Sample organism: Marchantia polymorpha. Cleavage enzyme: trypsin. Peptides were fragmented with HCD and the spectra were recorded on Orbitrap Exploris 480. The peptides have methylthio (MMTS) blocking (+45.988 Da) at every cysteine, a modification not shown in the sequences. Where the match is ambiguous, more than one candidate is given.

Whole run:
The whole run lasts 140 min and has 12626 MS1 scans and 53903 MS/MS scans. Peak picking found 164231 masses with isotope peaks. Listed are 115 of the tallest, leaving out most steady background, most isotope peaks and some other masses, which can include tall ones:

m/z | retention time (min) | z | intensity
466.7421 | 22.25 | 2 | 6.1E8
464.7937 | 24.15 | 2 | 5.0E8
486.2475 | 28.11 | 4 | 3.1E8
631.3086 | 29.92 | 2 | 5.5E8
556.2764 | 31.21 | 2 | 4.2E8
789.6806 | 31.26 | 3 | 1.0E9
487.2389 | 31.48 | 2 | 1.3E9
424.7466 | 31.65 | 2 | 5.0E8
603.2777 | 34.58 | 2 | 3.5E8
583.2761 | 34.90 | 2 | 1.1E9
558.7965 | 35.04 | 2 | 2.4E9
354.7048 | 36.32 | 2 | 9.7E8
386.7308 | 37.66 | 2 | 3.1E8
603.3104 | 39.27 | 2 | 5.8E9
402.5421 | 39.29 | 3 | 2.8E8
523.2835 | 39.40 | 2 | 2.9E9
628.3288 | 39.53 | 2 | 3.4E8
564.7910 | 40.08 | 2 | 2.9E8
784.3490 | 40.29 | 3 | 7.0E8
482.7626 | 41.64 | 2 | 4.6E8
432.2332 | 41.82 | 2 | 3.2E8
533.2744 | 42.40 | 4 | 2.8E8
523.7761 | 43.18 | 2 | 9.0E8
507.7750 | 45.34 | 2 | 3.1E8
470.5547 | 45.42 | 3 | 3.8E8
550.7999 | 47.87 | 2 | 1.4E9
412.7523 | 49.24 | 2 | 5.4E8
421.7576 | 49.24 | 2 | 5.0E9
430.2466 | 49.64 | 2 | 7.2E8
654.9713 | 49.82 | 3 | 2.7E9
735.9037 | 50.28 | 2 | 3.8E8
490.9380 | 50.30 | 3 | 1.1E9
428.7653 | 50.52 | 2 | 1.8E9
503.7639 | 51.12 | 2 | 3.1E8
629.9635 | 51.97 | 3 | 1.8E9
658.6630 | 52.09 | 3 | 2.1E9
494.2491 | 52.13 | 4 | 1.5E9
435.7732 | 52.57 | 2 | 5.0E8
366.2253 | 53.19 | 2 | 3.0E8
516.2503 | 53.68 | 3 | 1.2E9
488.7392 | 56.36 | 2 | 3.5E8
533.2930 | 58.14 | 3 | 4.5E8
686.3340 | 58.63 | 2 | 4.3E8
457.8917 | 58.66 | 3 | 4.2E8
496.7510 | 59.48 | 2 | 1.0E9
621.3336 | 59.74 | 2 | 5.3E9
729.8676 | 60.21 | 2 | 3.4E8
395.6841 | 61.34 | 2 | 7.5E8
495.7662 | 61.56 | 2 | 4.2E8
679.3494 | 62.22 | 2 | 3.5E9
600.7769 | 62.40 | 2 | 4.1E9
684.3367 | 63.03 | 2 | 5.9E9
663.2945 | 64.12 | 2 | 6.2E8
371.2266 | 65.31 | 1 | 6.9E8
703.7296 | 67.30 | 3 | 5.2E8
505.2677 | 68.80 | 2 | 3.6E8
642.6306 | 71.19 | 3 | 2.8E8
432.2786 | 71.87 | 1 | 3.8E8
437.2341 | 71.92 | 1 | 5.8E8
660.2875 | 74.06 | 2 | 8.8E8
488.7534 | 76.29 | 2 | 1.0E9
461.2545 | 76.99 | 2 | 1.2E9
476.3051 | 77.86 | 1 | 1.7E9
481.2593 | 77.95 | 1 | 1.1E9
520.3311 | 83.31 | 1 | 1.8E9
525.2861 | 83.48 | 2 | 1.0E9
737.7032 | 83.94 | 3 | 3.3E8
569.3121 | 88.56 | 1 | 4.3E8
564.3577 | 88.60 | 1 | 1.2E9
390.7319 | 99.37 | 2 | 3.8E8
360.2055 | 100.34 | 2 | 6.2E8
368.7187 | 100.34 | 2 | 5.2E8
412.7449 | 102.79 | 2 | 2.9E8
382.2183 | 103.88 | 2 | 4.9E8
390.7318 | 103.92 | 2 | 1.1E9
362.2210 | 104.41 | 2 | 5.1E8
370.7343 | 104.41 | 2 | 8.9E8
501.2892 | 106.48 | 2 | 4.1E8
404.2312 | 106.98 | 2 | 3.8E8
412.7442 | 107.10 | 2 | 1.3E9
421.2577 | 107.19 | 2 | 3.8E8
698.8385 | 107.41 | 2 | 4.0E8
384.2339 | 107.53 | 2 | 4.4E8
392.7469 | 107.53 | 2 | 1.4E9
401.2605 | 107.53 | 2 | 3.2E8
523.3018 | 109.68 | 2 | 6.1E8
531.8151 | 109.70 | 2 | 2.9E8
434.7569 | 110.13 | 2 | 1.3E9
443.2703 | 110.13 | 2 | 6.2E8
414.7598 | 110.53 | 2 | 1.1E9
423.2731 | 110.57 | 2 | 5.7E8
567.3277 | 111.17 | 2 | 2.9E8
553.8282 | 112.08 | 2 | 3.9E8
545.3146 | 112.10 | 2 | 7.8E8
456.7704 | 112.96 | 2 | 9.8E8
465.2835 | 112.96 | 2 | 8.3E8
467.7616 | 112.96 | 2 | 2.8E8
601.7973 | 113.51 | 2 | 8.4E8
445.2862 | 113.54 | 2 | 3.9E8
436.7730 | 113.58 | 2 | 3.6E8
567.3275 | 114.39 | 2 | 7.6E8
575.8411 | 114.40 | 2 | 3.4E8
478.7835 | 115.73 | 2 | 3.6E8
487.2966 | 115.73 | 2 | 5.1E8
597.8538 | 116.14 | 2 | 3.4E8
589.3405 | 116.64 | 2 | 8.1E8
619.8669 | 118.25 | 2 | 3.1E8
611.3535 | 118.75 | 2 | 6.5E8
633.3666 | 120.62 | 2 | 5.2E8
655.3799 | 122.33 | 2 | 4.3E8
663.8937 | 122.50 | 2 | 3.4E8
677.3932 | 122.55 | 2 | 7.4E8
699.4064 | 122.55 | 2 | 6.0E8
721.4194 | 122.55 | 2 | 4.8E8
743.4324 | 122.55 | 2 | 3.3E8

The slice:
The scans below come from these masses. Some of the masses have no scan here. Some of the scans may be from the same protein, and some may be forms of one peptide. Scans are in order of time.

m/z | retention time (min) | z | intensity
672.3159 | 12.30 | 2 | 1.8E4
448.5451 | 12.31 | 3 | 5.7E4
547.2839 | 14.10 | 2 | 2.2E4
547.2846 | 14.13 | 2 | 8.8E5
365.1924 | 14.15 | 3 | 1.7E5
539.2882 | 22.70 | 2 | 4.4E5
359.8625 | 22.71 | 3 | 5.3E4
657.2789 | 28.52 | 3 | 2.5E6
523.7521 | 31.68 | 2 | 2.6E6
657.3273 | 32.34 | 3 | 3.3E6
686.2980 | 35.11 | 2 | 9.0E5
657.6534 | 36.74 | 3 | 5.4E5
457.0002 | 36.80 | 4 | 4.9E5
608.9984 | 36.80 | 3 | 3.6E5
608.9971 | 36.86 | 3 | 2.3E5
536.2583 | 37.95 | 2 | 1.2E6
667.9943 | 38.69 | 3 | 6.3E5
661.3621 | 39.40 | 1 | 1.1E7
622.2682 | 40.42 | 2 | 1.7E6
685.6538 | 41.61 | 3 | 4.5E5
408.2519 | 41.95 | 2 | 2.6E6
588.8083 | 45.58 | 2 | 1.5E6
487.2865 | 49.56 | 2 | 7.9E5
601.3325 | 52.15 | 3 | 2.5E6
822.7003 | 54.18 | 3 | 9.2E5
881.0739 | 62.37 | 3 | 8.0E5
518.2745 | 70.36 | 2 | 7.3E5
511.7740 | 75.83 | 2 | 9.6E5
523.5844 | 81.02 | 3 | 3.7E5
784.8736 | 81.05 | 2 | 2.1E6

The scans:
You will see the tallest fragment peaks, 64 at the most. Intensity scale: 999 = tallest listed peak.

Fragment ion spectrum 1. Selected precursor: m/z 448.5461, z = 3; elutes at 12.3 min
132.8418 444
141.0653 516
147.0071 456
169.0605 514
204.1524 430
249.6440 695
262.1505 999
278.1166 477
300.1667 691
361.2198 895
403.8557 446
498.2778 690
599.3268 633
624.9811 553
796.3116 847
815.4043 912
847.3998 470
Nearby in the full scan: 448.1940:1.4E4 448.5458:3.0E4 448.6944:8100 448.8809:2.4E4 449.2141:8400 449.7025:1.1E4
Fragment annotation: y(2) +SR (262.1505), y(3) +V (361.2198), y(4) +H (498.2778), y(4)²⁺ (249.6440), y(5) +T (599.3268), y(5)²⁺ (300.1667), y(7) +TD (815.4043), b(2)-NH3 (169.0605)
Peptide: ANTQNTDTHVSR, fairly confident
Source protein: non-specific serine/threonine protein kinase (Mp_3g08670, A0AAF6AYR9)

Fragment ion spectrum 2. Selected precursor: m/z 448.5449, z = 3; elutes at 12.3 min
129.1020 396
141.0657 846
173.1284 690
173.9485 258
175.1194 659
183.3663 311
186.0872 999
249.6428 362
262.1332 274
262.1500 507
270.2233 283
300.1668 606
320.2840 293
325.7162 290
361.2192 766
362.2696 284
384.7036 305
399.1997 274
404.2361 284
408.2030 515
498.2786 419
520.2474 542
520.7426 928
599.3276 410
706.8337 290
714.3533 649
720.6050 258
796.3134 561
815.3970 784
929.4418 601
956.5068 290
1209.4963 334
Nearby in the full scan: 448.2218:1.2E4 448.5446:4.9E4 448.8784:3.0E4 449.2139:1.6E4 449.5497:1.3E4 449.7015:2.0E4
Same precursor as scan 1 and at about the same time. The peaks in common include that scan's y(2), y(3), y(4), y(4)²⁺, y(5), y(5)²⁺ and y(7).
Fragment annotation: y(1) +R (175.1194), y(2) +S (262.1500), y(3) +V (361.2192), y(4) +H (498.2786), y(4)²⁺ (249.6428), y(5) +T (599.3276), y(5)²⁺ (300.1668), y(6) +D (714.3533), y(7) +T (815.3970), y(7)²⁺ (408.2030), y(8) +N (929.4418), b(2) +AN (186.0872), y(7)-H2O²⁺ (399.1997), y(9)-H2O²⁺ (520.2474), y(9)-NH3²⁺ (520.7426)
Peptide: ANTQNTDTHVSR, fairly confident
Source protein: non-specific serine/threonine protein kinase (Mp_3g08670, A0AAF6AYR9)

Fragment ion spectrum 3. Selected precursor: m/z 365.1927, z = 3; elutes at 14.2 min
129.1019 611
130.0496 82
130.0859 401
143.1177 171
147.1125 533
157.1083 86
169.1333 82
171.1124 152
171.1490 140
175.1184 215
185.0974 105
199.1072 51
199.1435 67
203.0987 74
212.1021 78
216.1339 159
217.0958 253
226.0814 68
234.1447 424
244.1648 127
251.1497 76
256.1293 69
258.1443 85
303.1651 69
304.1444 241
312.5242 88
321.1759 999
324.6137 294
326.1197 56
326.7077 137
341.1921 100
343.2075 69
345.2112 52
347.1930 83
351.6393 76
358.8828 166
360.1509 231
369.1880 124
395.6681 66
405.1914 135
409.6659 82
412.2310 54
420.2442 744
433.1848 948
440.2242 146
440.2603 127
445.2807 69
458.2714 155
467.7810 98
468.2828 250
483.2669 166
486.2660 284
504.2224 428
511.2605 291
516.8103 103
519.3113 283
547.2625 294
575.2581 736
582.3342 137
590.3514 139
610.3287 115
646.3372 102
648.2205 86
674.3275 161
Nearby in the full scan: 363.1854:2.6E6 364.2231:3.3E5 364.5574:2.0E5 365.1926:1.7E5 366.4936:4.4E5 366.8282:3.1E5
Fragment annotation: y(1) +K (147.1125), y(2) +S (234.1447), y(3) +S (321.1759), y(4) +V (420.2442), y(5) +V (519.3113), y(6) +A (590.3514), b(2) +RM(ox) (304.1444), b(3) +E (433.1848), b(3)²⁺ (217.0958), b(4) +A (504.2224), b(5) +A (575.2581), b(6) +V (674.3275), y(1)-H2O (129.1019), y(1)-NH3 (130.0859), y(2)-H2O (216.1339), y(3)-H2O (303.1651), b(3)-CH4SO (369.1880), b(4)-CH4SO (440.2242), b(5)-CH4SO (511.2605), b(6)-CH4SO (610.3287), a(3) (405.1914), a(5) (547.2625), a(6) (646.3372), internal AV-CO (143.1177), internal AV (171.1124), internal VV-CO (171.1490), internal VV (199.1435)
Peptide: RM(ox)EAAVVSSK, confident
Source protein: non-specific serine/threonine protein kinase (Mp_3g08670, A0AAF6AYR9)

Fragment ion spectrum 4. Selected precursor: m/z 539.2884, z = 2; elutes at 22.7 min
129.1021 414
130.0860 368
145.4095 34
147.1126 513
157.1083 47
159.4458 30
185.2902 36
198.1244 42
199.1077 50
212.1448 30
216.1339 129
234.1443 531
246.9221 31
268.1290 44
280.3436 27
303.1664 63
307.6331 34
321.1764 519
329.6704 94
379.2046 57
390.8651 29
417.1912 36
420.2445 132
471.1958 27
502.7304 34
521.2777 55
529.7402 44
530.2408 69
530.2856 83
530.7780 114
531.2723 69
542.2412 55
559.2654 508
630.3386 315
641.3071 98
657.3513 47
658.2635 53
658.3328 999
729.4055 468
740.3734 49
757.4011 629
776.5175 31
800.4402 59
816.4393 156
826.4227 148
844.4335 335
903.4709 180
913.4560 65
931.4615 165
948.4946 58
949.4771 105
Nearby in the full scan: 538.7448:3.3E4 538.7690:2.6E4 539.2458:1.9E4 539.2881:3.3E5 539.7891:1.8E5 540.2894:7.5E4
Against scan 3, this peptide measures about 15.99 Da lighter. Shared peaks include scan 3's y(1), y(2), y(3) and y(4). Shifted by that mass: that scan's b(3) to 417.1912, b(5) to 559.2654, b(6) to 658.3328.
Fragment annotation: y(1) +K (147.1126), y(2) +S (234.1443), y(3) +S (321.1764), y(4) +V (420.2445), b(3) +RME (417.1912), b(5) +AA (559.2654), b(6) +V (658.3328), b(6)²⁺ (329.6704), b(7) +V (757.4011), b(7)²⁺ (379.2046), b(8) +S (844.4335), b(9) +S (931.4615), y(1)-H2O (129.1021), y(1)-NH3 (130.0860), y(2)-H2O (216.1339), y(3)-H2O (303.1664), b(5)-NH3 (542.2412), b(6)-NH3 (641.3071), b(7)-NH3 (740.3734), b(8)-H2O (826.4227), b(9)-H2O (913.4560), a(5) (531.2723), a(6) (630.3386), a(7) (729.4055), a(8) (816.4393), a(9) (903.4709), parent-H2O²⁺ (530.2856), parent-NH3²⁺ (530.7780)
Peptide: RMEAAVVSSK, confident
Source protein: non-specific serine/threonine protein kinase (Mp_3g08670, A0AAF6AYR9)

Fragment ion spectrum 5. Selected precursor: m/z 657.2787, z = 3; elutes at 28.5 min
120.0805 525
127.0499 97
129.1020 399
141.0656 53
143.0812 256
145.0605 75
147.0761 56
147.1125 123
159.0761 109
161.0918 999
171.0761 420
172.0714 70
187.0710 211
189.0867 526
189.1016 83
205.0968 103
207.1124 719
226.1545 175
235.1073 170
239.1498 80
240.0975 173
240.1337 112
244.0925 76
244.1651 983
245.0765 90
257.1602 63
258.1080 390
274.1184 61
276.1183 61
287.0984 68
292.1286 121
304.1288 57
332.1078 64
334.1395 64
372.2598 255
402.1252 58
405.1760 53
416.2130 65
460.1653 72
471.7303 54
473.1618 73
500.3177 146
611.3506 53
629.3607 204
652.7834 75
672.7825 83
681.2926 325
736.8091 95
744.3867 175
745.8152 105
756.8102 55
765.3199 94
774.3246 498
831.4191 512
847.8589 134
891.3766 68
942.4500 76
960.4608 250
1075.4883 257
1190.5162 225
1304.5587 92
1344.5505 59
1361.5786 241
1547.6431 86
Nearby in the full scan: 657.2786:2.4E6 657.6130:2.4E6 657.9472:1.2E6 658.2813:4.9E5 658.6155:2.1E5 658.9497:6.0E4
Fragment annotation: y(1) +K (147.1125), y(2) +P (244.1651), y(3) +K (372.2598), y(4) +Q (500.3177), y(5) +E (629.3607), y(6) +D (744.3867), y(7) +S (831.4191), y(7)²⁺ (416.2130), y(8) +E (960.4608), y(9) +D (1075.4883), y(10) +D (1190.5162), y(11) +N (1304.5587), y(11)²⁺ (652.7834), y(12) +G (1361.5786), y(12)²⁺ (681.2926), y(13)²⁺ +E (745.8152), y(14) +G (1547.6431), y(14)²⁺ (774.3246), y(15)²⁺ +F (847.8589), y(16)²⁺ +S (891.3766), b(2) +TS (189.0867), b(3) +S (276.1183), y(1)-H2O (129.1020), y(2)-H2O (226.1545), y(5)-H2O (611.3506), y(8)-H2O (942.4500), y(8)-H2O²⁺ (471.7303), y(12)-NH3 (1344.5505), y(12)-NH3²⁺ (672.7825), y(13)-H2O²⁺ (736.8091), y(14)-H2O²⁺ (765.3199), b(2)-H2O (171.0761), b(3)-H2O (258.1080), b(4)-H2O (405.1760), a(2) (161.0918), internal GE-CO (159.0761), internal GN (172.0714), internal GE (187.0710), internal FG (205.0968), internal SF-CO (207.1124), internal SF (235.1073), internal GEG (244.0925), internal DE (245.0765), internal QK (257.1602), internal SFG-H2O (274.1184), internal GND (287.0984), internal SFG (292.1286), internal DES (332.1078), internal FGE (334.1395), internal GNDD (402.1252), internal SDEQ (460.1653), imm(F) (120.0805)
Peptide: TSSFGEGNDDESDEQKPK, confident
Source protein: Uncharacterized protein (AXG93_1998s1250, A0A176VPV7)

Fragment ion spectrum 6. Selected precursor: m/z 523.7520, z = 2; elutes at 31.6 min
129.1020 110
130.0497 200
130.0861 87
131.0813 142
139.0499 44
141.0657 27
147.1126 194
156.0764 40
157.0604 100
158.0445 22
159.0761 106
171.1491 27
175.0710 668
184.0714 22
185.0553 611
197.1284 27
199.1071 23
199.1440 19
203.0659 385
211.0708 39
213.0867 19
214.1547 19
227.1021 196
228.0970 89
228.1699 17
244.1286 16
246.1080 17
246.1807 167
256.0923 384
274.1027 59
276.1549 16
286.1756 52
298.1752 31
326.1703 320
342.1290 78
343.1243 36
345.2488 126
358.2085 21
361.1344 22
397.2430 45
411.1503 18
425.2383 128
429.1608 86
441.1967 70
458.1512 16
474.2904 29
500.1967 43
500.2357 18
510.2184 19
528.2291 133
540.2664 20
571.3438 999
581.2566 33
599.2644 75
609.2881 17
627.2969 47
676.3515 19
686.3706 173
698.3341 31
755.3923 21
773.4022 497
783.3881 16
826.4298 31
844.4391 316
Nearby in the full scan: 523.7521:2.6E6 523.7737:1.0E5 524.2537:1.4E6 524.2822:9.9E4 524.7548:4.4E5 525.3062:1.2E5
Fragment annotation: y(1) +K (147.1126), y(2) +V (246.1807), y(3) +V (345.2488), y(4) +E (474.2904), y(5) +P (571.3438), y(5)²⁺ (286.1756), y(6) +D (686.3706), y(7) +S (773.4022), y(8) +A (844.4391), b(2) +DS (203.0659), b(3) +A (274.1027), b(4) +S (361.1344), y(1)-H2O (129.1020), y(1)-NH3 (130.0861), y(2)-H2O (228.1699), y(7)-H2O (755.3923), y(8)-H2O (826.4298), b(2)-H2O (185.0553), b(3)-H2O (256.0923), b(4)-H2O (343.1243), b(5)-H2O (458.1512), a(2) (175.0710), a(3) (246.1080), internal SA-CO (131.0813), internal SA-H2O (141.0657), internal SA (159.0761), internal VV-CO (171.1491), internal PE-CO (199.1071), internal VV (199.1440), internal DP (213.0867), internal PE (227.1021), internal PEV (326.1703), internal DPE (342.1290), internal PEVV (425.2383), internal SDPE (429.1608), internal DPEV (441.1967)
Peptide: DSASDPEVVK, confident
Source protein: non-specific serine/threonine protein kinase (Mp_3g08670, A0AAF6AYR9)

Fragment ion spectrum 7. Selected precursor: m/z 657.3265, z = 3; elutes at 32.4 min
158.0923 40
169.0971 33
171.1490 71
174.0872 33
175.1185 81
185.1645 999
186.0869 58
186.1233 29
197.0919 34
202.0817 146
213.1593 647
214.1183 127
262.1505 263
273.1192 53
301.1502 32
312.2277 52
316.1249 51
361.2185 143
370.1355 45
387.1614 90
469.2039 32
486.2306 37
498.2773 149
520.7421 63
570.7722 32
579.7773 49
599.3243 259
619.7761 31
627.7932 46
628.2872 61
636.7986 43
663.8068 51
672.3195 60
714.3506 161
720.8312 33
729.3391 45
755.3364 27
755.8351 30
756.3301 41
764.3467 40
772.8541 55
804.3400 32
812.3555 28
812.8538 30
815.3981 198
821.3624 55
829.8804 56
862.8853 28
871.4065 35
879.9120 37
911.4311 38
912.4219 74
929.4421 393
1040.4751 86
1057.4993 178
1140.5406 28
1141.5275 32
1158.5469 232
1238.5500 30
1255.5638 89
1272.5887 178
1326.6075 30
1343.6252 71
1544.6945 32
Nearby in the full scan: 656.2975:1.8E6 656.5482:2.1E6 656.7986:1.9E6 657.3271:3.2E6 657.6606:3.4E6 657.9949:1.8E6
Against scan 1, this peptide measures about 626.34 Da heavier. Recurring here: that scan's y(2), y(3), y(4), y(5) and y(7).
Fragment annotation: y(1) +R (175.1185), y(2) +S (262.1505), y(3) +V (361.2185), y(4) +H (498.2773), y(5) +T (599.3243), y(6) +D (714.3506), y(7) +T (815.3981), y(8) +N (929.4421), y(9) +Q (1057.4993), y(10) +T (1158.5469), y(10)²⁺ (579.7773), y(11) +N (1272.5887), y(11)²⁺ (636.7986), y(12) +A (1343.6252), y(12)²⁺ (672.3195), y(13)²⁺ +N (729.3391), y(14) +S (1544.6945), y(14)²⁺ (772.8541), y(15)²⁺ +N (829.8804), b(2) +IV (213.1593), b(3) +V (312.2277), y(1)-NH3 (158.0923), y(8)-H2O (911.4311), y(8)-NH3 (912.4219), y(9)-NH3 (1040.4751), y(9)-NH3²⁺ (520.7421), y(10)-H2O (1140.5406), y(10)-NH3 (1141.5275), y(10)-H2O²⁺ (570.7722), y(11)-NH3 (1255.5638), y(11)-H2O²⁺ (627.7932), y(11)-NH3²⁺ (628.2872), y(12)-NH3 (1326.6075), y(12)-NH3²⁺ (663.8068), y(13)-NH3²⁺ (720.8312), y(14)-NH3²⁺ (764.3467), y(15)-NH3²⁺ (821.3624), a(2) (185.1645), internal NS-CO (174.0872), internal NA (186.0869), internal VN-CO (186.1233), internal NS (202.0817), internal VN (214.1183), internal SNA (273.1192), internal VNS (301.1502), internal NSN (316.1249), internal NSNA (387.1614)
Peptide: IVVNSNANTQNTDTHVSR, confident
Source protein: non-specific serine/threonine protein kinase (Mp_3g08670, A0AAF6AYR9)

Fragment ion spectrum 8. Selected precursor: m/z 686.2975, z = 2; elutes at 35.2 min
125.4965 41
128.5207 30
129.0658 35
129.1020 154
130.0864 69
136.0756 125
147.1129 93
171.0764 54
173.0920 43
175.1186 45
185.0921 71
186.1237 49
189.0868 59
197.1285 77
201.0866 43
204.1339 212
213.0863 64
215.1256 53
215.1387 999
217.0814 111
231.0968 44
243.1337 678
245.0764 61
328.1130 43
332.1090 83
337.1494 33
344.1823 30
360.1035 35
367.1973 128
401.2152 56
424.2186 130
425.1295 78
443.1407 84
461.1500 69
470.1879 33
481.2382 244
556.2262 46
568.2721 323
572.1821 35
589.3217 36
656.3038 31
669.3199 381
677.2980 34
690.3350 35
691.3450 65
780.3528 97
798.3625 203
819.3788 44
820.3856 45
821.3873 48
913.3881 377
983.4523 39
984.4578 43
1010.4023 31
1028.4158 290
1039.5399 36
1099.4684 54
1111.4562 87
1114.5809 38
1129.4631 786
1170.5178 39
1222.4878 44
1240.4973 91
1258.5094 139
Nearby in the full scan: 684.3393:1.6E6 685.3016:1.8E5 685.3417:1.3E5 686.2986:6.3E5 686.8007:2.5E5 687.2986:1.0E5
Fragment annotation: y(1) +K (147.1129), y(2) +G (204.1339), y(3) +Y (367.1973), y(4) +G (424.2186), y(5) +G (481.2382), y(6) +S (568.2721), y(7) +T (669.3199), y(8) +E (798.3625), y(9) +D (913.3881), y(10) +D (1028.4158), y(11) +T (1129.4631), y(12) +E (1258.5094), b(2) +LE (243.1337), b(3) +T (344.1823), y(1)-H2O (129.1020), y(1)-NH3 (130.0864), y(2)-H2O (186.1237), y(8)-H2O (780.3528), y(10)-H2O (1010.4023), y(11)-H2O (1111.4562), y(12)-H2O (1240.4973), b(5)-H2O (556.2262), a(2) (215.1387), parent-H2O²⁺ (677.2980), internal TS-H2O (171.0764), internal TS (189.0868), internal ET-H2O (213.0863), internal TD (217.0814), internal ET (231.0968), internal DE (245.0764), internal TDD (332.1090), internal DDE (360.1035), internal ETDD (461.1500), imm(Y) (136.0756)
Peptide: LETDDETSGGYGK, confident
Source protein: Uncharacterized protein (AXG93_1998s1250, A0A176VPV7)

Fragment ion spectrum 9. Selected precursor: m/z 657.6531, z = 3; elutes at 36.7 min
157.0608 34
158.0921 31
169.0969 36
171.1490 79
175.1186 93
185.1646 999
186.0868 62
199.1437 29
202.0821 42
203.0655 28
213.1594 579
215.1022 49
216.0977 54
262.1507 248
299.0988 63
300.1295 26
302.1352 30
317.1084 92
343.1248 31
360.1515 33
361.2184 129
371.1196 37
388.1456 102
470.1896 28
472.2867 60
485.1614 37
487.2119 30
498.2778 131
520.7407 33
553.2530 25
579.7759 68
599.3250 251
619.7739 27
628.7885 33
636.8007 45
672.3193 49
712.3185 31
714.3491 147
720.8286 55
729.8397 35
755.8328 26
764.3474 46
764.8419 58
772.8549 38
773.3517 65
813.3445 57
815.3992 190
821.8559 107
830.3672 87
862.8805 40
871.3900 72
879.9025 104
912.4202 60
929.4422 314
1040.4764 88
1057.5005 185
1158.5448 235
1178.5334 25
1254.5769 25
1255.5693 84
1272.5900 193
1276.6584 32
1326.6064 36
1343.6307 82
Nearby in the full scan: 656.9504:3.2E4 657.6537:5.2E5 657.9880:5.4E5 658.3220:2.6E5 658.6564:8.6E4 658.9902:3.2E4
Relative to scan 7, this peptide measures about 0.98 Da heavier. Shared peaks include that scan's y(8), y(9), y(10), y(10)²⁺, y(11), y(11)²⁺, y(12) and y(12)²⁺. Shifted by that mass, divided by the ion's charge: scan 7's y(14)²⁺ to 773.3517, y(15)²⁺ to 830.3672.
Fragment annotation: y(1) +R (175.1186), y(2) +S (262.1507), y(3) +V (361.2184), y(4) +H (498.2778), y(5) +T (599.3250), y(6) +D (714.3491), y(7) +T (815.3992), y(8) +N (929.4422), y(9) +Q (1057.5005), y(10) +T (1158.5448), y(10)²⁺ (579.7759), y(11) +N (1272.5900), y(11)²⁺ (636.8007), y(12) +A (1343.6307), y(12)²⁺ (672.3193), y(14)²⁺ +SN(deam) (773.3517), y(15)²⁺ +N (830.3672), y(16)²⁺ +V (879.9025), b(2) +IV (213.1594), y(1)-NH3 (158.0921), y(8)-NH3 (912.4202), y(9)-NH3 (1040.4764), y(9)-NH3²⁺ (520.7407), y(11)-H2O (1254.5769), y(11)-NH3 (1255.5693), y(12)-NH3 (1326.6064), y(13)-H2O²⁺ (720.8286), y(14)-H2O²⁺ (764.3474), y(15)-NH3²⁺ (821.8559), y(16)-NH3²⁺ (871.3900), a(2) (185.1646), internal VV-CO (171.1490), internal AN (186.0868), internal VV (199.1437), internal NS (202.0821), internal SN(deam) (203.0655), internal NT (216.0977), internal NSN(deam)-H2O (299.0988), internal NSN(deam) (317.1084), internal NSN(deam)A (388.1456), y(14)-H2O²⁺ M+1 (764.8419)
Peptide: IVVNSN(deam)ANTQNTDTHVSR, tentative; else IVVN(deam)SNANTQNTDTHVSR, tentative
Same sequence; the site is what is uncertain.
Source protein: non-specific serine/threonine protein kinase (Mp_3g08670, A0AAF6AYR9)

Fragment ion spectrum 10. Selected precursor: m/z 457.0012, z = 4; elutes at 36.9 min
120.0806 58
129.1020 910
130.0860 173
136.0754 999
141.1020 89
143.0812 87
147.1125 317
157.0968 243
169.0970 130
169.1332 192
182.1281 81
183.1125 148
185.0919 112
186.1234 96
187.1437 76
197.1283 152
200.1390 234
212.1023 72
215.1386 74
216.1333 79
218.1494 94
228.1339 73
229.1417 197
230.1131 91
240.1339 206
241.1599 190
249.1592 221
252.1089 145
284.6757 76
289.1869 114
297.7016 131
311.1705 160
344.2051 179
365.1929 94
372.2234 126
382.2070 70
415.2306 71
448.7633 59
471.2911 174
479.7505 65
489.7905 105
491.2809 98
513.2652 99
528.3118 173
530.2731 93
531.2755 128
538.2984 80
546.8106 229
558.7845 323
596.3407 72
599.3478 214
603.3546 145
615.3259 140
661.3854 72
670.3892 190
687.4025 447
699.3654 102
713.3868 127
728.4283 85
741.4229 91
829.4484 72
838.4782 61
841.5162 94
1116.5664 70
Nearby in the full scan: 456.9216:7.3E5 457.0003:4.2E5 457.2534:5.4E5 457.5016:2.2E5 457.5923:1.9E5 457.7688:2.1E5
Fragment annotation: y(1) +K (147.1125), y(2) +A (218.1494), y(4) +PG (372.2234), y(5) +V (471.2911), y(8) +SDR (829.4484), y(8)²⁺ (415.2306), y(9)²⁺ +E (479.7505), y(10)²⁺ +T (530.2731), y(11) +G (1116.5664), y(11)²⁺ (558.7845), y(12)²⁺ +L (615.3259), y(14)²⁺ +PV (713.3868), b(2) +SP (185.0919), b(6) (596.3407), y(1)-H2O (129.1020), y(1)-NH3 (130.0860), y(2)-H2O (200.1390), b(4)-H2O (382.2070), b(5)-H2O²⁺ (240.1339), a(2) (157.0968)
Peptide: SPSKPVLGTESDRVPGAK, confident
Source protein: VPS9 domain-containing protein (AXG93_4875s1520, A0A176WQ45)
Looks chimeric with: LTTQSPAAAAPAAAK (3+), giving b(2) (215.1386), y(3) (289.1869), y(6) (528.3118), b(5) (531.2755), y(7) (599.3478), y(8) (670.3892), b(7) (699.3654), y(9) (741.4229), y(10) (838.4782)

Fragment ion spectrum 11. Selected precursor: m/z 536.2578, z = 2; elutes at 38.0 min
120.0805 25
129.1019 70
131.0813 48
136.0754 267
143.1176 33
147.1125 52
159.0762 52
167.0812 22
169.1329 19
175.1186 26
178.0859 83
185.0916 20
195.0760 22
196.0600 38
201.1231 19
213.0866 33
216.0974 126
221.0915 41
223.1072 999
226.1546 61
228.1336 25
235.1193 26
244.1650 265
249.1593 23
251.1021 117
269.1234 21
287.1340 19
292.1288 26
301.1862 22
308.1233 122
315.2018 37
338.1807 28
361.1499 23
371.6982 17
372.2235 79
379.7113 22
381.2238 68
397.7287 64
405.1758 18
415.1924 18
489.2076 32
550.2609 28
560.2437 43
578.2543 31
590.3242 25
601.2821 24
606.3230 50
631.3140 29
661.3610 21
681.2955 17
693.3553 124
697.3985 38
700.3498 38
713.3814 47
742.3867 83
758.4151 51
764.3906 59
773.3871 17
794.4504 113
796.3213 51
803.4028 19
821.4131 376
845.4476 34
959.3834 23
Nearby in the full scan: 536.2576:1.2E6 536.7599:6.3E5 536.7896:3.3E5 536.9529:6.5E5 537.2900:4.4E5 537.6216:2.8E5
Fragment annotation: y(1) +K (147.1125), y(2) +P (244.1650), y(3) +A (315.2018), y(4) +G (372.2235), y(6) +AY (606.3230), y(7) +S (693.3553), y(8) +A (764.3906), y(9) +G (821.4131), b(2) +SY (251.1021), b(3) +G (308.1233), y(1)-H2O (129.1019), y(2)-H2O (226.1546), y(9)-H2O (803.4028), b(4)-H2O (361.1499), a(2) (223.1072), internal AS-CO (131.0813), internal AS (159.0762), internal GAS (216.0974), internal YG (221.0915), internal GASA (287.1340), internal YGA (292.1288), imm(Y) (136.0754)
Peptide: SYGASAYGAPK, confident
Source protein: Uncharacterized protein (AXG93_1998s1250, A0A176VPV7)

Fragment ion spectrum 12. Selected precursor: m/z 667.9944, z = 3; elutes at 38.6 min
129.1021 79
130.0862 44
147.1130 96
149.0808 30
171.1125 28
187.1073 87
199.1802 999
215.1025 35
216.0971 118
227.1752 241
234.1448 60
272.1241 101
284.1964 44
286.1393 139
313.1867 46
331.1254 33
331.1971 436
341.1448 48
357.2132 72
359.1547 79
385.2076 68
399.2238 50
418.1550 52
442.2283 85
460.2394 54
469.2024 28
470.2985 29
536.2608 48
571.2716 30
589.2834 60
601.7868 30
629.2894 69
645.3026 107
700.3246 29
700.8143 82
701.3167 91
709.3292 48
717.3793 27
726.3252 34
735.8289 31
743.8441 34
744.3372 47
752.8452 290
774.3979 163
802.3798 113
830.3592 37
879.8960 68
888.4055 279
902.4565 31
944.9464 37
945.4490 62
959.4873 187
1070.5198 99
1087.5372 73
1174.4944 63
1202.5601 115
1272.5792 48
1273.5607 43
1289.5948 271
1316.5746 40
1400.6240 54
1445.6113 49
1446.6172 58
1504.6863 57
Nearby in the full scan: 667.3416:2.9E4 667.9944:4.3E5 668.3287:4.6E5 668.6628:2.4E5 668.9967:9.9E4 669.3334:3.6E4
Fragment annotation: y(1) +K (147.1130), y(2) +S (234.1448), y(3) +P (331.1971), y(4) +E (460.2394), y(5) +E (589.2834), y(6) +K (717.3793), y(7) +G (774.3979), y(8) +Q (902.4565), y(9) +G (959.4873), y(10) +Q (1087.5372), y(11) +D (1202.5601), y(11)²⁺ (601.7868), y(12) +S (1289.5948), y(12)²⁺ (645.3026), y(13)²⁺ +Q (709.3292), y(14) +S (1504.6863), y(14)²⁺ (752.8452), y(15)²⁺ +V (802.3798), y(17)²⁺ +GD (888.4055), y(18)²⁺ +L (944.9464), b(2) +LL (227.1752), b(3) +G (284.1964), b(4) +D (399.2238), y(1)-H2O (129.1021), y(1)-NH3 (130.0862), y(3)-H2O (313.1867), y(4)-H2O (442.2283), y(5)-H2O (571.2716), y(5)-H2O²⁺ (286.1393), y(10)-NH3 (1070.5198), y(12)-NH3 (1272.5792), y(13)-NH3 (1400.6240), y(13)-H2O²⁺ (700.3246), y(13)-NH3²⁺ (700.8143), y(14)-H2O²⁺ (743.8441), y(14)-NH3²⁺ (744.3372), y(17)-NH3²⁺ (879.8960), a(2) (199.1802), internal LG (171.1125), internal VS (187.1073), internal DV (215.1025), internal SQ (216.0971), internal GDV (272.1241), internal QSD (331.1254), internal GDVS (359.1547), internal LGDV (385.2076), internal SQSD (418.1550), y(13)-NH3²⁺ M+1 (701.3167), y(18)²⁺ M+1 (945.4490)
Peptide: LLGDVSQSDQGQGKEEPSK, confident
Source protein: non-specific serine/threonine protein kinase (Mp_3g08670, A0AAF6AYR9)

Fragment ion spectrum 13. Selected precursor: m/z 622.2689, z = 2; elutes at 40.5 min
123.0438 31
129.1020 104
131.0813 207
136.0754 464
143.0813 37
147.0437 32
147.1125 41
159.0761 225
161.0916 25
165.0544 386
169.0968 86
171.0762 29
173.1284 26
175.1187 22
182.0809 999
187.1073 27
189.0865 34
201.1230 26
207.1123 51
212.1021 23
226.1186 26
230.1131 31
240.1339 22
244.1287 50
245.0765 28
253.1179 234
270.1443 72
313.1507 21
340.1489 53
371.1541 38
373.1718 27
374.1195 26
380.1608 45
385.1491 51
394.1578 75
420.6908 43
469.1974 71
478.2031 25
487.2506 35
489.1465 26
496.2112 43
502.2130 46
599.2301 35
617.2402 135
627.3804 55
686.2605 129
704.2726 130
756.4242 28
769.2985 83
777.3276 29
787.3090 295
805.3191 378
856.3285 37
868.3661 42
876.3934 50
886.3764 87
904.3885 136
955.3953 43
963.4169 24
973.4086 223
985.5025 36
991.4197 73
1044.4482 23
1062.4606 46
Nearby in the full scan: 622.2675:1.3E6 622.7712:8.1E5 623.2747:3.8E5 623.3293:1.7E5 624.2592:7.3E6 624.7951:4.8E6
Fragment annotation: y(1) +Y (182.0809), y(2) +A (253.1179), y(3) +S (340.1489), b(2) +KD (244.1287), b(3) +E (373.1718), b(4) +E (502.2130), b(5) +D (617.2402), b(6) +S (704.2726), b(7) +T (805.3191), b(8) +V (904.3885), b(9) +S (991.4197), b(9)²⁺ (496.2112), b(10) +A (1062.4606), b(2)-H2O (226.1186), b(5)-H2O (599.2301), b(6)-H2O (686.2605), b(7)-H2O (787.3090), b(7)-H2O²⁺ (394.1578), b(8)-H2O (886.3764), b(9)-H2O (973.4086), b(10)-H2O (1044.4482), a(7) (777.3276), a(8) (876.3934), internal SA-CO (131.0813), internal SA (159.0761), internal ST-CO (161.0916), internal VS-H2O (169.0968), internal ST-H2O (171.0762), internal TV-CO (173.1284), internal VS (187.1073), internal ST (189.0865), internal TV (201.1230), internal DE (245.0765), internal DEE (374.1195), internal DEED (489.1465), imm(Y) (136.0754)
Peptide: KDEEDSTVSAY, confident
Source protein: Uncharacterized protein (AXG93_1998s1250, A0A176VPV7)

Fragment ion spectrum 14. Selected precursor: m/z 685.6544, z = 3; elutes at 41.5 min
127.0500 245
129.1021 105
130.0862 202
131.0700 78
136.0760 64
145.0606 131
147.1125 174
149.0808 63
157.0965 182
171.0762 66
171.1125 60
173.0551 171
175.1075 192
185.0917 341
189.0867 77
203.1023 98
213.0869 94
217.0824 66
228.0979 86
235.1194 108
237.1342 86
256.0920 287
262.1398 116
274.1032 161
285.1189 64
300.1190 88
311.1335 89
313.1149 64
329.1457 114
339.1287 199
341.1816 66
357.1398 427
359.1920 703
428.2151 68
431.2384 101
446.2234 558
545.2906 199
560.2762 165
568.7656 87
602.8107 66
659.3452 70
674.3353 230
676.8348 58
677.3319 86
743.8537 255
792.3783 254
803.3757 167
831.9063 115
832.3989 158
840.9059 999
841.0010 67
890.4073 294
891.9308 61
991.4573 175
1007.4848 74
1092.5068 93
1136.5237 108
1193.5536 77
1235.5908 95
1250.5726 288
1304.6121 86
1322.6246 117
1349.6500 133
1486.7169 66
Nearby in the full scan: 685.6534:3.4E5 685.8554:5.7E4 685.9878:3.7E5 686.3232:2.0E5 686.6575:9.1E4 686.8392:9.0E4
Fragment annotation: y(1) +K (147.1125), y(2) +D (262.1398), y(3) +P (359.1920), y(4) +S (446.2234), y(5) +V (545.2906), y(6) +E (674.3353), y(7) +E (803.3757), y(8) +S (890.4073), y(9) +T (991.4573), y(10) +T (1092.5068), y(11) +T (1193.5536), y(12) +G (1250.5726), y(13) +V (1349.6500), y(14)²⁺ +H (743.8537), y(15)²⁺ +P (792.3783), y(16)²⁺ +P (840.9059), b(2) +GD (173.0551), b(3) +T (274.1032), y(1)-H2O (129.1021), y(1)-NH3 (130.0862), y(3)-H2O (341.1816), y(4)-H2O (428.2151), y(16)-H2O²⁺ (831.9063), y(16)-NH3²⁺ (832.3989), b(3)-H2O (256.0920), b(4)-H2O (357.1398), a(2) (145.0606), internal VG (157.0965), internal TS-H2O (171.0762), internal TT-CO (175.1075), internal SP (185.0917), internal TS (189.0867), internal TT (203.1023), internal PD (213.0869), internal DT (217.0824), internal PH (235.1194), internal HV (237.1342), internal SPD (300.1190), internal PPHV (431.2384)
Peptide: GDTTPPHVGTTTSEEVSPDK, confident
Source protein: VPS9 domain-containing protein (AXG93_4875s1520, A0A176WQ45)

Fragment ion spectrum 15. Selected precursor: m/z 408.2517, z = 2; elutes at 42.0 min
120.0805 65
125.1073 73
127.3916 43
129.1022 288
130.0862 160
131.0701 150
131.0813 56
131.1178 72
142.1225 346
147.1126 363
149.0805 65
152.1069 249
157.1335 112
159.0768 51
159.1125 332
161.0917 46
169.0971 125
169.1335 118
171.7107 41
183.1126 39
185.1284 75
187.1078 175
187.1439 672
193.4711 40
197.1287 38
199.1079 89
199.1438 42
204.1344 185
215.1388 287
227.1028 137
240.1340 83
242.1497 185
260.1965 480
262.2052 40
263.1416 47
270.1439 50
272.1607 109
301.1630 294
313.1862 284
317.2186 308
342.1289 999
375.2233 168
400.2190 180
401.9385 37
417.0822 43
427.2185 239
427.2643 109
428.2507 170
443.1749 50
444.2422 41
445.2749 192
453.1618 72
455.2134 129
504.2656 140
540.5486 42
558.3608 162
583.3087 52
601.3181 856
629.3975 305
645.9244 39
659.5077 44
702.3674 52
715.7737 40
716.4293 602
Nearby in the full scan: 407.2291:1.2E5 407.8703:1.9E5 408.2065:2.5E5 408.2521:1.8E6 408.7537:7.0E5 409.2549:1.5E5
Fragment annotation: y(1) +K (147.1126), y(2) +G (204.1344), y(3) +I (317.2186), y(4) +Q (445.2749), y(5) +I (558.3608), y(6) +A (629.3975), y(7) +S (716.4293), b(2) +VS (187.1078), y(1)-H2O (129.1022), y(1)-NH3 (130.0862), y(4)-H2O (427.2643), y(4)-NH3 (428.2507), b(2)-H2O (169.0971), b(3)-H2O (240.1340), a(2) (159.1125), internal SAI (272.1607), internal AIQ (313.1862), internal SAIQ (400.2190)
Peptide: VSAIQIGK, confident
Source protein: non-specific serine/threonine protein kinase (Mp_3g08670, A0AAF6AYR9)

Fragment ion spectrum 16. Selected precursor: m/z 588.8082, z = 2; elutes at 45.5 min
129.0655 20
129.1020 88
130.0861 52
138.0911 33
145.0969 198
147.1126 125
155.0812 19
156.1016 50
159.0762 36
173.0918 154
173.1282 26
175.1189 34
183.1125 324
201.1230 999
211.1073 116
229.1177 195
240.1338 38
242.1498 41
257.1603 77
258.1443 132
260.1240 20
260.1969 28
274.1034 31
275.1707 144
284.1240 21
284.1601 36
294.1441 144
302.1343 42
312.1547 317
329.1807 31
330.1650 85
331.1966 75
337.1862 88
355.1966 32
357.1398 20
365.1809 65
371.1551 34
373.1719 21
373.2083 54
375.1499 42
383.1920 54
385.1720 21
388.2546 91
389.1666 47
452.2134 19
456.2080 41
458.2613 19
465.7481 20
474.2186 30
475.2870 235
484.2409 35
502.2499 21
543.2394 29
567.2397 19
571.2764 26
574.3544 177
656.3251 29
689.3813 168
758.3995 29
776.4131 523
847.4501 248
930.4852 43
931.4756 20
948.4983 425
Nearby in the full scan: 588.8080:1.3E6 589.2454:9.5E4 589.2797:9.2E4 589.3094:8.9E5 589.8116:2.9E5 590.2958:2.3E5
Fragment annotation: y(1) +K (147.1126), y(2) +Q (275.1707), y(3) +L (388.2546), y(4) +S (475.2870), y(5) +V (574.3544), y(6) +D (689.3813), y(7) +S (776.4131), y(8) +A (847.4501), y(9) +T (948.4983), b(2) +EV (229.1177), b(3) +T (330.1650), y(1)-H2O (129.1020), y(1)-NH3 (130.0861), y(2)-H2O (257.1603), y(2)-NH3 (258.1443), y(4)-NH3 (458.2613), y(7)-H2O (758.3995), y(9)-H2O (930.4852), y(9)-NH3 (931.4756), y(9)-H2O²⁺ (465.7481), b(2)-H2O (211.1073), b(3)-H2O (312.1547), b(4)-H2O (383.1920), a(2) (201.1230), internal TA-CO (145.0969), internal TA-H2O (155.0812), internal AS (159.0762), internal TA (173.0918), internal LQ (242.1498), internal TAS (260.1240), internal ASD (274.1034), internal SDV-H2O (284.1240), internal SDV (302.1343), internal SLQ (329.1807), internal ASDV (373.1719), internal TASD (375.1499), internal SDVS (389.1666)
Peptide: EVTASDVSLQK, confident
Source protein: VPS9 domain-containing protein (AXG93_4875s1520, A0A176WQ45)

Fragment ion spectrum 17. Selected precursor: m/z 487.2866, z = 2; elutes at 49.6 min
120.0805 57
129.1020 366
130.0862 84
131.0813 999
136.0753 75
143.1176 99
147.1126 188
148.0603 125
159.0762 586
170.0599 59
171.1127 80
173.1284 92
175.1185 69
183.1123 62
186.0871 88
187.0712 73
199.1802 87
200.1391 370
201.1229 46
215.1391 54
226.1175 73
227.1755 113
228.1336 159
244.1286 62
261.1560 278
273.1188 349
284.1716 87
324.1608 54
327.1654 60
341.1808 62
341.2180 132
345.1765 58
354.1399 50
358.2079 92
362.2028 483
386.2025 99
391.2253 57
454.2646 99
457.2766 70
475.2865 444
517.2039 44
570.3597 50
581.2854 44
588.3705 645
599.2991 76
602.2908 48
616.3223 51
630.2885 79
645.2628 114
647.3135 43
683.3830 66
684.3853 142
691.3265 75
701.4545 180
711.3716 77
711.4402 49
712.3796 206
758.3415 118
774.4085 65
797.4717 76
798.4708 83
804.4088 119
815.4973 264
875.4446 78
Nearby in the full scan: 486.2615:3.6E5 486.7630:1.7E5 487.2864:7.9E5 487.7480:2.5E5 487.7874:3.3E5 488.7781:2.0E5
Fragment annotation: y(1) +K (147.1126), y(2) +N (261.1560), y(3) +T (362.2028), y(4) +L (475.2865), y(5) +L (588.3705), y(6) +I (701.4545), y(7) +N (815.4973), b(2) +SA (159.0762), b(3) +N (273.1188), b(4) +I (386.2025), y(1)-H2O (129.1020), y(1)-NH3 (130.0862), y(2)-NH3 (244.1286), y(3)-NH3 (345.1765), y(4)-H2O (457.2766), y(5)-H2O (570.3597), y(7)-NH3 (798.4708), a(2) (131.0813), a(4) (358.2079), internal AN (186.0871), internal IL-CO (199.1802), internal NI-CO (200.1391), internal LT (215.1391), internal IL (227.1755), internal NI (228.1336), internal NIL (341.2180)
Peptide: SANILLTNK, confident
Source protein: Protein kinase domain-containing protein (AXG93_3472s1000, A0A176WPM4)

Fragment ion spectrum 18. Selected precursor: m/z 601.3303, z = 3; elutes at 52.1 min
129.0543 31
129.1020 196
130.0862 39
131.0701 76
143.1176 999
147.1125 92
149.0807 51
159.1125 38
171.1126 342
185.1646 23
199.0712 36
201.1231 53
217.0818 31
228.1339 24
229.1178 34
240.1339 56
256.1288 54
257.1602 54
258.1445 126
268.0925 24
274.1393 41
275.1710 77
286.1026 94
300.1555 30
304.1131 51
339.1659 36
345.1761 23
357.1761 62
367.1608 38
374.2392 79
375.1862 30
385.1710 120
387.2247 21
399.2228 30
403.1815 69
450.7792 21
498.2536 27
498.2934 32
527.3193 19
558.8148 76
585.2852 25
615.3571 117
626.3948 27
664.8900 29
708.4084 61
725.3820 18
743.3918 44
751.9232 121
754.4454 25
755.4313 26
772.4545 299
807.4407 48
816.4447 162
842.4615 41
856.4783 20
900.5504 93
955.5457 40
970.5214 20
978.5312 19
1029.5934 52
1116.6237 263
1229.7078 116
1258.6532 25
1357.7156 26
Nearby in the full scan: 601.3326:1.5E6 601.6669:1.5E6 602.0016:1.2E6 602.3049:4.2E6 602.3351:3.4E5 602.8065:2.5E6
Fragment annotation: y(1) +K (147.1125), y(2) +Q (275.1710), y(3) +V (374.2392), y(7) (772.4545), y(8) +K (900.5504), y(8)²⁺ (450.7792), y(9) +E (1029.5934), y(10) +S (1116.6237), y(10)²⁺ (558.8148), y(11) +I (1229.7078), y(11)²⁺ (615.3571), y(12)²⁺ +V (664.8900), y(13)²⁺ +S (708.4084), y(14)²⁺ +S (751.9232), y(15)²⁺ +E (816.4447), b(2) +AV (171.1126), b(3) +E (300.1555), y(1)-H2O (129.1020), y(1)-NH3 (130.0862), y(2)-H2O (257.1602), y(2)-NH3 (258.1445), y(7)-H2O (754.4454), y(7)-NH3 (755.4313), y(15)-H2O²⁺ (807.4407), a(2) (143.1176), internal ES-H2O (199.0712), internal IS (201.1231), internal ES (217.0818), internal VQ (228.1339), internal VE (229.1178), internal SSV-H2O (256.1288), internal SSV (274.1393), internal ESS-H2O (286.1026), internal ESS (304.1131), internal SEK (345.1761), internal SSVI (387.2247), internal PSTI (399.2228), internal VESS (403.1815), internal PSTIV (498.2934)
Peptide: AVESSVISEKPSTIVQK, fairly confident
Source protein: VPS9 domain-containing protein (AXG93_4875s1520, A0A176WQ45)

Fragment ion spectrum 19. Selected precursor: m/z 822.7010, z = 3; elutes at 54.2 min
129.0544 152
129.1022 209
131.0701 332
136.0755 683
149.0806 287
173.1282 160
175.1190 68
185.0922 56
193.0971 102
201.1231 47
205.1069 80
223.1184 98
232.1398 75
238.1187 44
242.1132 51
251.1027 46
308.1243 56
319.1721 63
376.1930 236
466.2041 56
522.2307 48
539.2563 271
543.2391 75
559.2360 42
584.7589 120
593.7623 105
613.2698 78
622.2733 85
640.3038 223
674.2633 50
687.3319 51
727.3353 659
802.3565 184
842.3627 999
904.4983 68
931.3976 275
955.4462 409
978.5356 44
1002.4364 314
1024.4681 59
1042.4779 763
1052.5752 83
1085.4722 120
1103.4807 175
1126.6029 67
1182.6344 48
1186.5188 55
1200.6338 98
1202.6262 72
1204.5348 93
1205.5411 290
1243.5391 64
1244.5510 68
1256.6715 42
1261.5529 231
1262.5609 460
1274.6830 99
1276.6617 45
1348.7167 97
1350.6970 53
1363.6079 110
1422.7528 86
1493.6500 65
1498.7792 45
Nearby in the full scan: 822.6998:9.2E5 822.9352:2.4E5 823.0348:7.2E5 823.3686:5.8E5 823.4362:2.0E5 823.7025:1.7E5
Fragment annotation: y(1) +R (175.1190), y(2) +G (232.1398), y(3) +S (319.1721), y(4) +G (376.1930), y(5) +Y (539.2563), y(6) +T (640.3038), y(7) +S (727.3353), y(8) +D (842.3627), y(9) +I (955.4462), y(10) +S (1042.4779), y(11) +Y (1205.5411), y(12) +G (1262.5609), y(13) +T (1363.6079), b(7) (687.3319), b(8) +D (802.3565), b(9) +E (931.3976), b(9)²⁺ (466.2041), b(10) +A (1002.4364), b(11) +T (1103.4807), b(12) +T (1204.5348), b(13) +G (1261.5529), y(5)-NH3 (522.2307), y(10)-H2O (1024.4681), b(11)-H2O²⁺ (543.2391), b(12)-H2O (1186.5188), b(12)-H2O²⁺ (593.7623), b(13)-H2O (1243.5391), b(13)-H2O²⁺ (622.2733), internal SI-CO (173.1282), internal SI (201.1231), internal YS (251.1027), internal GYS (308.1243), internal PASSTD (559.2360), imm(Y) (136.0755), b(13)-H2O M+1 (1244.5510)
Peptide: KPASSTDDEATTGYSIDSTYGSGR, confident
Source protein: Uncharacterized protein (AXG93_1998s1250, A0A176VPV7)

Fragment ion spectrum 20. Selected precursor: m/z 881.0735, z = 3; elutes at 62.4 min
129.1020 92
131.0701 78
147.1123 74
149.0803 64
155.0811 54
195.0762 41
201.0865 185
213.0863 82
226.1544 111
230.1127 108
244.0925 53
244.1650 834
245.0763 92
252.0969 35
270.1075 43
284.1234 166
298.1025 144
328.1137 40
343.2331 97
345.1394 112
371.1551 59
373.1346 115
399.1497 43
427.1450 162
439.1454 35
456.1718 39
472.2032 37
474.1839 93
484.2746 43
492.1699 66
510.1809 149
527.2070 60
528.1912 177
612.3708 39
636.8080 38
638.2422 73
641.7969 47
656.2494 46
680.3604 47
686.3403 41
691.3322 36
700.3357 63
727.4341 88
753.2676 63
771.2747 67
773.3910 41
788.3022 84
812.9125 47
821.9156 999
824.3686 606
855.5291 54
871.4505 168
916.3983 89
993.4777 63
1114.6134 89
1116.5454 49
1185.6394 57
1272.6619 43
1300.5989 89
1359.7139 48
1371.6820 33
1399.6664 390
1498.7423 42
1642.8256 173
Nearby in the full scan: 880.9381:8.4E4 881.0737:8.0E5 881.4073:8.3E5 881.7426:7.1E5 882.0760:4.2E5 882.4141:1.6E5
Fragment annotation: y(1) +K (147.1123), y(2) +P (244.1650), y(3) +V (343.2331), y(7) (727.4341), y(8) +K (855.5291), y(11) +GSD (1114.6134), y(12) +A (1185.6394), y(13) +S (1272.6619), y(14) +S (1359.7139), y(14)²⁺ (680.3604), y(16)²⁺ +GE (773.3910), y(17) +P (1642.8256), y(17)²⁺ (821.9156), y(18)²⁺ +V (871.4505), y(20)²⁺ +DE (993.4777), b(3) +(pyro)-QDA (298.1025), b(4) +E (427.1450), b(5) +T (528.1912), b(6) +Q (656.2494), b(7) +D (771.2747), y(1)-H2O (129.1020), y(2)-H2O (226.1544), y(6)-H2O (612.3708), y(17)-H2O²⁺ (812.9125), b(5)-H2O (510.1809), b(6)-H2O (638.2422), b(7)-H2O (753.2676), a(3) (270.1075), a(4) (399.1497), internal PG (155.0811), internal AE (201.0865), internal TQ (230.1127), internal QD (244.0925), internal DE (245.0763), internal PGE (284.1234), internal TQD (345.1394), internal PGES (371.1551), internal QDE (373.1346), internal QDEV (472.2032), internal ETQD (474.1839), internal PSTVV (484.2746)
Peptide: (pyro)-QDAETQDEVPGESSAGSDKPSTVVPK, confident
Source protein: VPS9 domain-containing protein (AXG93_4875s1520, A0A176WQ45)

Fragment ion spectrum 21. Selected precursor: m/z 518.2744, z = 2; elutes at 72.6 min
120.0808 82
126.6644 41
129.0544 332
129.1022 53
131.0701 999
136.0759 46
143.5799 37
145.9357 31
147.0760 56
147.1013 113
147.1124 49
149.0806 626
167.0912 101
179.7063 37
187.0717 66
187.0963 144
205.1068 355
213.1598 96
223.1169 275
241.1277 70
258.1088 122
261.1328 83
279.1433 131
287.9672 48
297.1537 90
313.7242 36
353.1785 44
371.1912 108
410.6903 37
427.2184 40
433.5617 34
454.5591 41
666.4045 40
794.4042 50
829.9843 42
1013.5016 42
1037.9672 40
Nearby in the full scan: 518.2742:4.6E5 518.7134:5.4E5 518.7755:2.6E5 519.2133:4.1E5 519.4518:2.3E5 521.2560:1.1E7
Fragment annotation: none
Peptide: none found

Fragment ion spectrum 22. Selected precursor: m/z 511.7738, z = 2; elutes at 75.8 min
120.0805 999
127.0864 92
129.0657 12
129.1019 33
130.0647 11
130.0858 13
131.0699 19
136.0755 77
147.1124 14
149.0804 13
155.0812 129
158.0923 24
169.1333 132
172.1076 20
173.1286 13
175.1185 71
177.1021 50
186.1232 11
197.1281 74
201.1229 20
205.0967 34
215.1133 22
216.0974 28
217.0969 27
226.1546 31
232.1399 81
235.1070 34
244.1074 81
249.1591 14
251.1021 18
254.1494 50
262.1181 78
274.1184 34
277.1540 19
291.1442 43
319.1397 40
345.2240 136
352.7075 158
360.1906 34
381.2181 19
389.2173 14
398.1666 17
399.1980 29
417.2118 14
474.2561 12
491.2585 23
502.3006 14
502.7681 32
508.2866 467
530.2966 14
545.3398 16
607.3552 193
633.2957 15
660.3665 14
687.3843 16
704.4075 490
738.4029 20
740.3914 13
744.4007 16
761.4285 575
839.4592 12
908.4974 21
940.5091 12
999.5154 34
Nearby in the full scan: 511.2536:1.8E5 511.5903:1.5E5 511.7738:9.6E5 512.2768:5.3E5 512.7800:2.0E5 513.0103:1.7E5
Fragment annotation: y(1) +R (175.1185), y(2) +G (232.1399), y(3) +L (345.2240), y(4) +Y (508.2866), y(5) +V (607.3552), y(6) +P (704.4075), y(6)²⁺ (352.7075), y(7) +G (761.4285), y(7)²⁺ (381.2181), y(8) +F (908.4974), b(3) +GGF (262.1181), b(4) +G (319.1397), y(1)-NH3 (158.0923), y(2)-NH3 (215.1133), y(4)-NH3 (491.2585), y(6)-NH3 (687.3843), y(7)-NH3 (744.4007), b(3)-H2O (244.1074), a(4) (291.1442), parent-H2O²⁺ (502.7681), internal GP-CO (127.0864), internal GP (155.0812), internal PV-CO (169.1333), internal GF-CO (177.1021), internal PV (197.1281), internal GF (205.0967), internal YL-CO (249.1591), internal GPV (254.1494), internal YL (277.1540), internal PVY (360.1906), internal GPVY (417.2118), internal PVYLG (530.2966), imm(F) (120.0805), imm(Y) (136.0755)
Peptide: GGFGPVYLGR, confident
Source protein: Protein kinase domain-containing protein (AXG93_3472s1000, A0A176WPM4)

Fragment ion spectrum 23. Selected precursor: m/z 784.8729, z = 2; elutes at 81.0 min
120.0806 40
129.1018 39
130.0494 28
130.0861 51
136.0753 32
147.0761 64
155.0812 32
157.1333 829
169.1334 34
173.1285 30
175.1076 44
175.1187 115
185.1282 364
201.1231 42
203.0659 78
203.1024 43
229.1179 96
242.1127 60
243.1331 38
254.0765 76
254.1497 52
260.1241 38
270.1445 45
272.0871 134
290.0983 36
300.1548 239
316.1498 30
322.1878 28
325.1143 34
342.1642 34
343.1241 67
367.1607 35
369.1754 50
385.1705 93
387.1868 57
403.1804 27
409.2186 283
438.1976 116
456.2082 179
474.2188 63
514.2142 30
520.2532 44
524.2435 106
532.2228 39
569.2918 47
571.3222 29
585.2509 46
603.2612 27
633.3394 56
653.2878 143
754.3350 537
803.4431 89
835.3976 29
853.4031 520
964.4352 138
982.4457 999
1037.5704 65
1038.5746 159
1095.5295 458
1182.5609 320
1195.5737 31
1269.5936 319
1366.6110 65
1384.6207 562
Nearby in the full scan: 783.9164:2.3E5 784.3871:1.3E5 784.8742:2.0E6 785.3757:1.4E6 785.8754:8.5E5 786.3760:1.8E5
Fragment annotation: y(1) +R (175.1187), y(2) +F (322.1878), y(3) +S (409.2186), y(4) +D (524.2435), y(5) +E (653.2878), y(6) +T (754.3350), y(7) +V (853.4031), y(8) +E (982.4457), y(9) +I (1095.5295), y(10) +S (1182.5609), y(11) +S (1269.5936), y(12) +D (1384.6207), b(2) +AI (185.1282), b(3) +D (300.1548), b(4) +S (387.1868), b(5) +S (474.2188), y(7)-H2O (835.3976), y(8)-H2O (964.4352), y(12)-H2O (1366.6110), b(4)-H2O (369.1754), b(5)-H2O (456.2082), b(6)-H2O (569.2918), a(2) (157.1333), internal SI-CO (173.1285), internal SI (201.1231), internal DS (203.0659), internal ID (229.1179), internal IE (243.1331), internal DSS-H2O (272.0871), internal DSS (290.0983), internal IDS (316.1498), internal IDSS (403.1804), imm(F) (120.0806)
Peptide: AIDSSIEVTEDSFR, confident
Source protein: non-specific serine/threonine protein kinase (Mp_3g08670, A0AAF6AYR9)

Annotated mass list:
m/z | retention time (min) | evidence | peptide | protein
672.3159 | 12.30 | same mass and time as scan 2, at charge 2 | ANTQNTDTHVSR | non-specific serine/threonine protein kinase (A0AAF6AYR9)
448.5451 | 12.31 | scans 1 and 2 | ANTQNTDTHVSR | non-specific serine/threonine protein kinase (A0AAF6AYR9)
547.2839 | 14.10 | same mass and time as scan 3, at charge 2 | RM(ox)EAAVVSSK | non-specific serine/threonine protein kinase (A0AAF6AYR9)
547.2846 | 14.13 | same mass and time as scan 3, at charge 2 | RM(ox)EAAVVSSK | non-specific serine/threonine protein kinase (A0AAF6AYR9)
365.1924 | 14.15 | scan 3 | RM(ox)EAAVVSSK | non-specific serine/threonine protein kinase (A0AAF6AYR9)
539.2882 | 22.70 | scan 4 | RMEAAVVSSK | non-specific serine/threonine protein kinase (A0AAF6AYR9)
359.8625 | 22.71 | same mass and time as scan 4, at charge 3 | RMEAAVVSSK | non-specific serine/threonine protein kinase (A0AAF6AYR9)
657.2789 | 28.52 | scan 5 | TSSFGEGNDDESDEQKPK | Uncharacterized protein (A0A176VPV7)
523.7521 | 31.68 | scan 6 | DSASDPEVVK | non-specific serine/threonine protein kinase (A0AAF6AYR9)
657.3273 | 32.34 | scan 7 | IVVNSNANTQNTDTHVSR | non-specific serine/threonine protein kinase (A0AAF6AYR9)
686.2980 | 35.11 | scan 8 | LETDDETSGGYGK | Uncharacterized protein (A0A176VPV7)
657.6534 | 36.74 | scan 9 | IVVNSN(deam)ANTQNTDTHVSR (site uncertain) | non-specific serine/threonine protein kinase (A0AAF6AYR9)
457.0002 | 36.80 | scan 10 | SPSKPVLGTESDRVPGAK | VPS9 domain-containing protein (A0A176WQ45)
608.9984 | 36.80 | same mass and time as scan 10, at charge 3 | SPSKPVLGTESDRVPGAK | VPS9 domain-containing protein (A0A176WQ45)
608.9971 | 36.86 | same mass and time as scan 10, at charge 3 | SPSKPVLGTESDRVPGAK | VPS9 domain-containing protein (A0A176WQ45)
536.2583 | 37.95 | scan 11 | SYGASAYGAPK | Uncharacterized protein (A0A176VPV7)
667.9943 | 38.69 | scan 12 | LLGDVSQSDQGQGKEEPSK | non-specific serine/threonine protein kinase (A0AAF6AYR9)
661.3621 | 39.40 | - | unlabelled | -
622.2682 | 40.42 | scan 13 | KDEEDSTVSAY | Uncharacterized protein (A0A176VPV7)
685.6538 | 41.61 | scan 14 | GDTTPPHVGTTTSEEVSPDK | VPS9 domain-containing protein (A0A176WQ45)
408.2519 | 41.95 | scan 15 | VSAIQIGK | non-specific serine/threonine protein kinase (A0AAF6AYR9)
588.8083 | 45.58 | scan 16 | EVTASDVSLQK | VPS9 domain-containing protein (A0A176WQ45)
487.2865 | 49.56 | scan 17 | SANILLTNK | Protein kinase domain-containing protein (A0A176WPM4)
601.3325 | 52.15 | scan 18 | AVESSVISEKPSTIVQK | VPS9 domain-containing protein (A0A176WQ45)
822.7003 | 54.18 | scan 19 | KPASSTDDEATTGYSIDSTYGSGR | Uncharacterized protein (A0A176VPV7)
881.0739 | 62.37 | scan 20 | (pyro)-QDAETQDEVPGESSAGSDKPSTVVPK | VPS9 domain-containing protein (A0A176WQ45)
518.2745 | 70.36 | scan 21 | unlabelled | -
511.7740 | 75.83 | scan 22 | GGFGPVYLGR | Protein kinase domain-containing protein (A0A176WPM4)
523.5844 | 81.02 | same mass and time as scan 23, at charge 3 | AIDSSIEVTEDSFR | non-specific serine/threonine protein kinase (A0AAF6AYR9)
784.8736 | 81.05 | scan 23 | AIDSSIEVTEDSFR | non-specific serine/threonine protein kinase (A0AAF6AYR9)

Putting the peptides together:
- Scans 1, 2, 3, 4, 6, 7, 9, 12, 15 and 23: 7 peptides of non-specific serine/threonine protein kinase (Mp_3g08670, A0AAF6AYR9). These scans cover residues 78-85, 574-601, 660-669, 864-877 and 957-975 of its 988 residues.
- Scans 5, 8, 11, 13 and 19: 5 peptides of Uncharacterized protein (AXG93_1998s1250, A0A176VPV7). These scans cover residues 132-144, 161-184, 198-208, 235-245 and 338-355 of its 563 residues.
- Scans 10, 14, 16, 18 and 20: 5 peptides of VPS9 domain-containing protein (AXG93_4875s1520, A0A176WQ45). These scans cover residues 285-295, 299-316, 398-440 and 504-523 of its 605 residues.
- Scans 17 and 22: 2 peptides of Protein kinase domain-containing protein (AXG93_3472s1000, A0A176WPM4). These scans cover residues 407-416 and 541-549 of its 763 residues.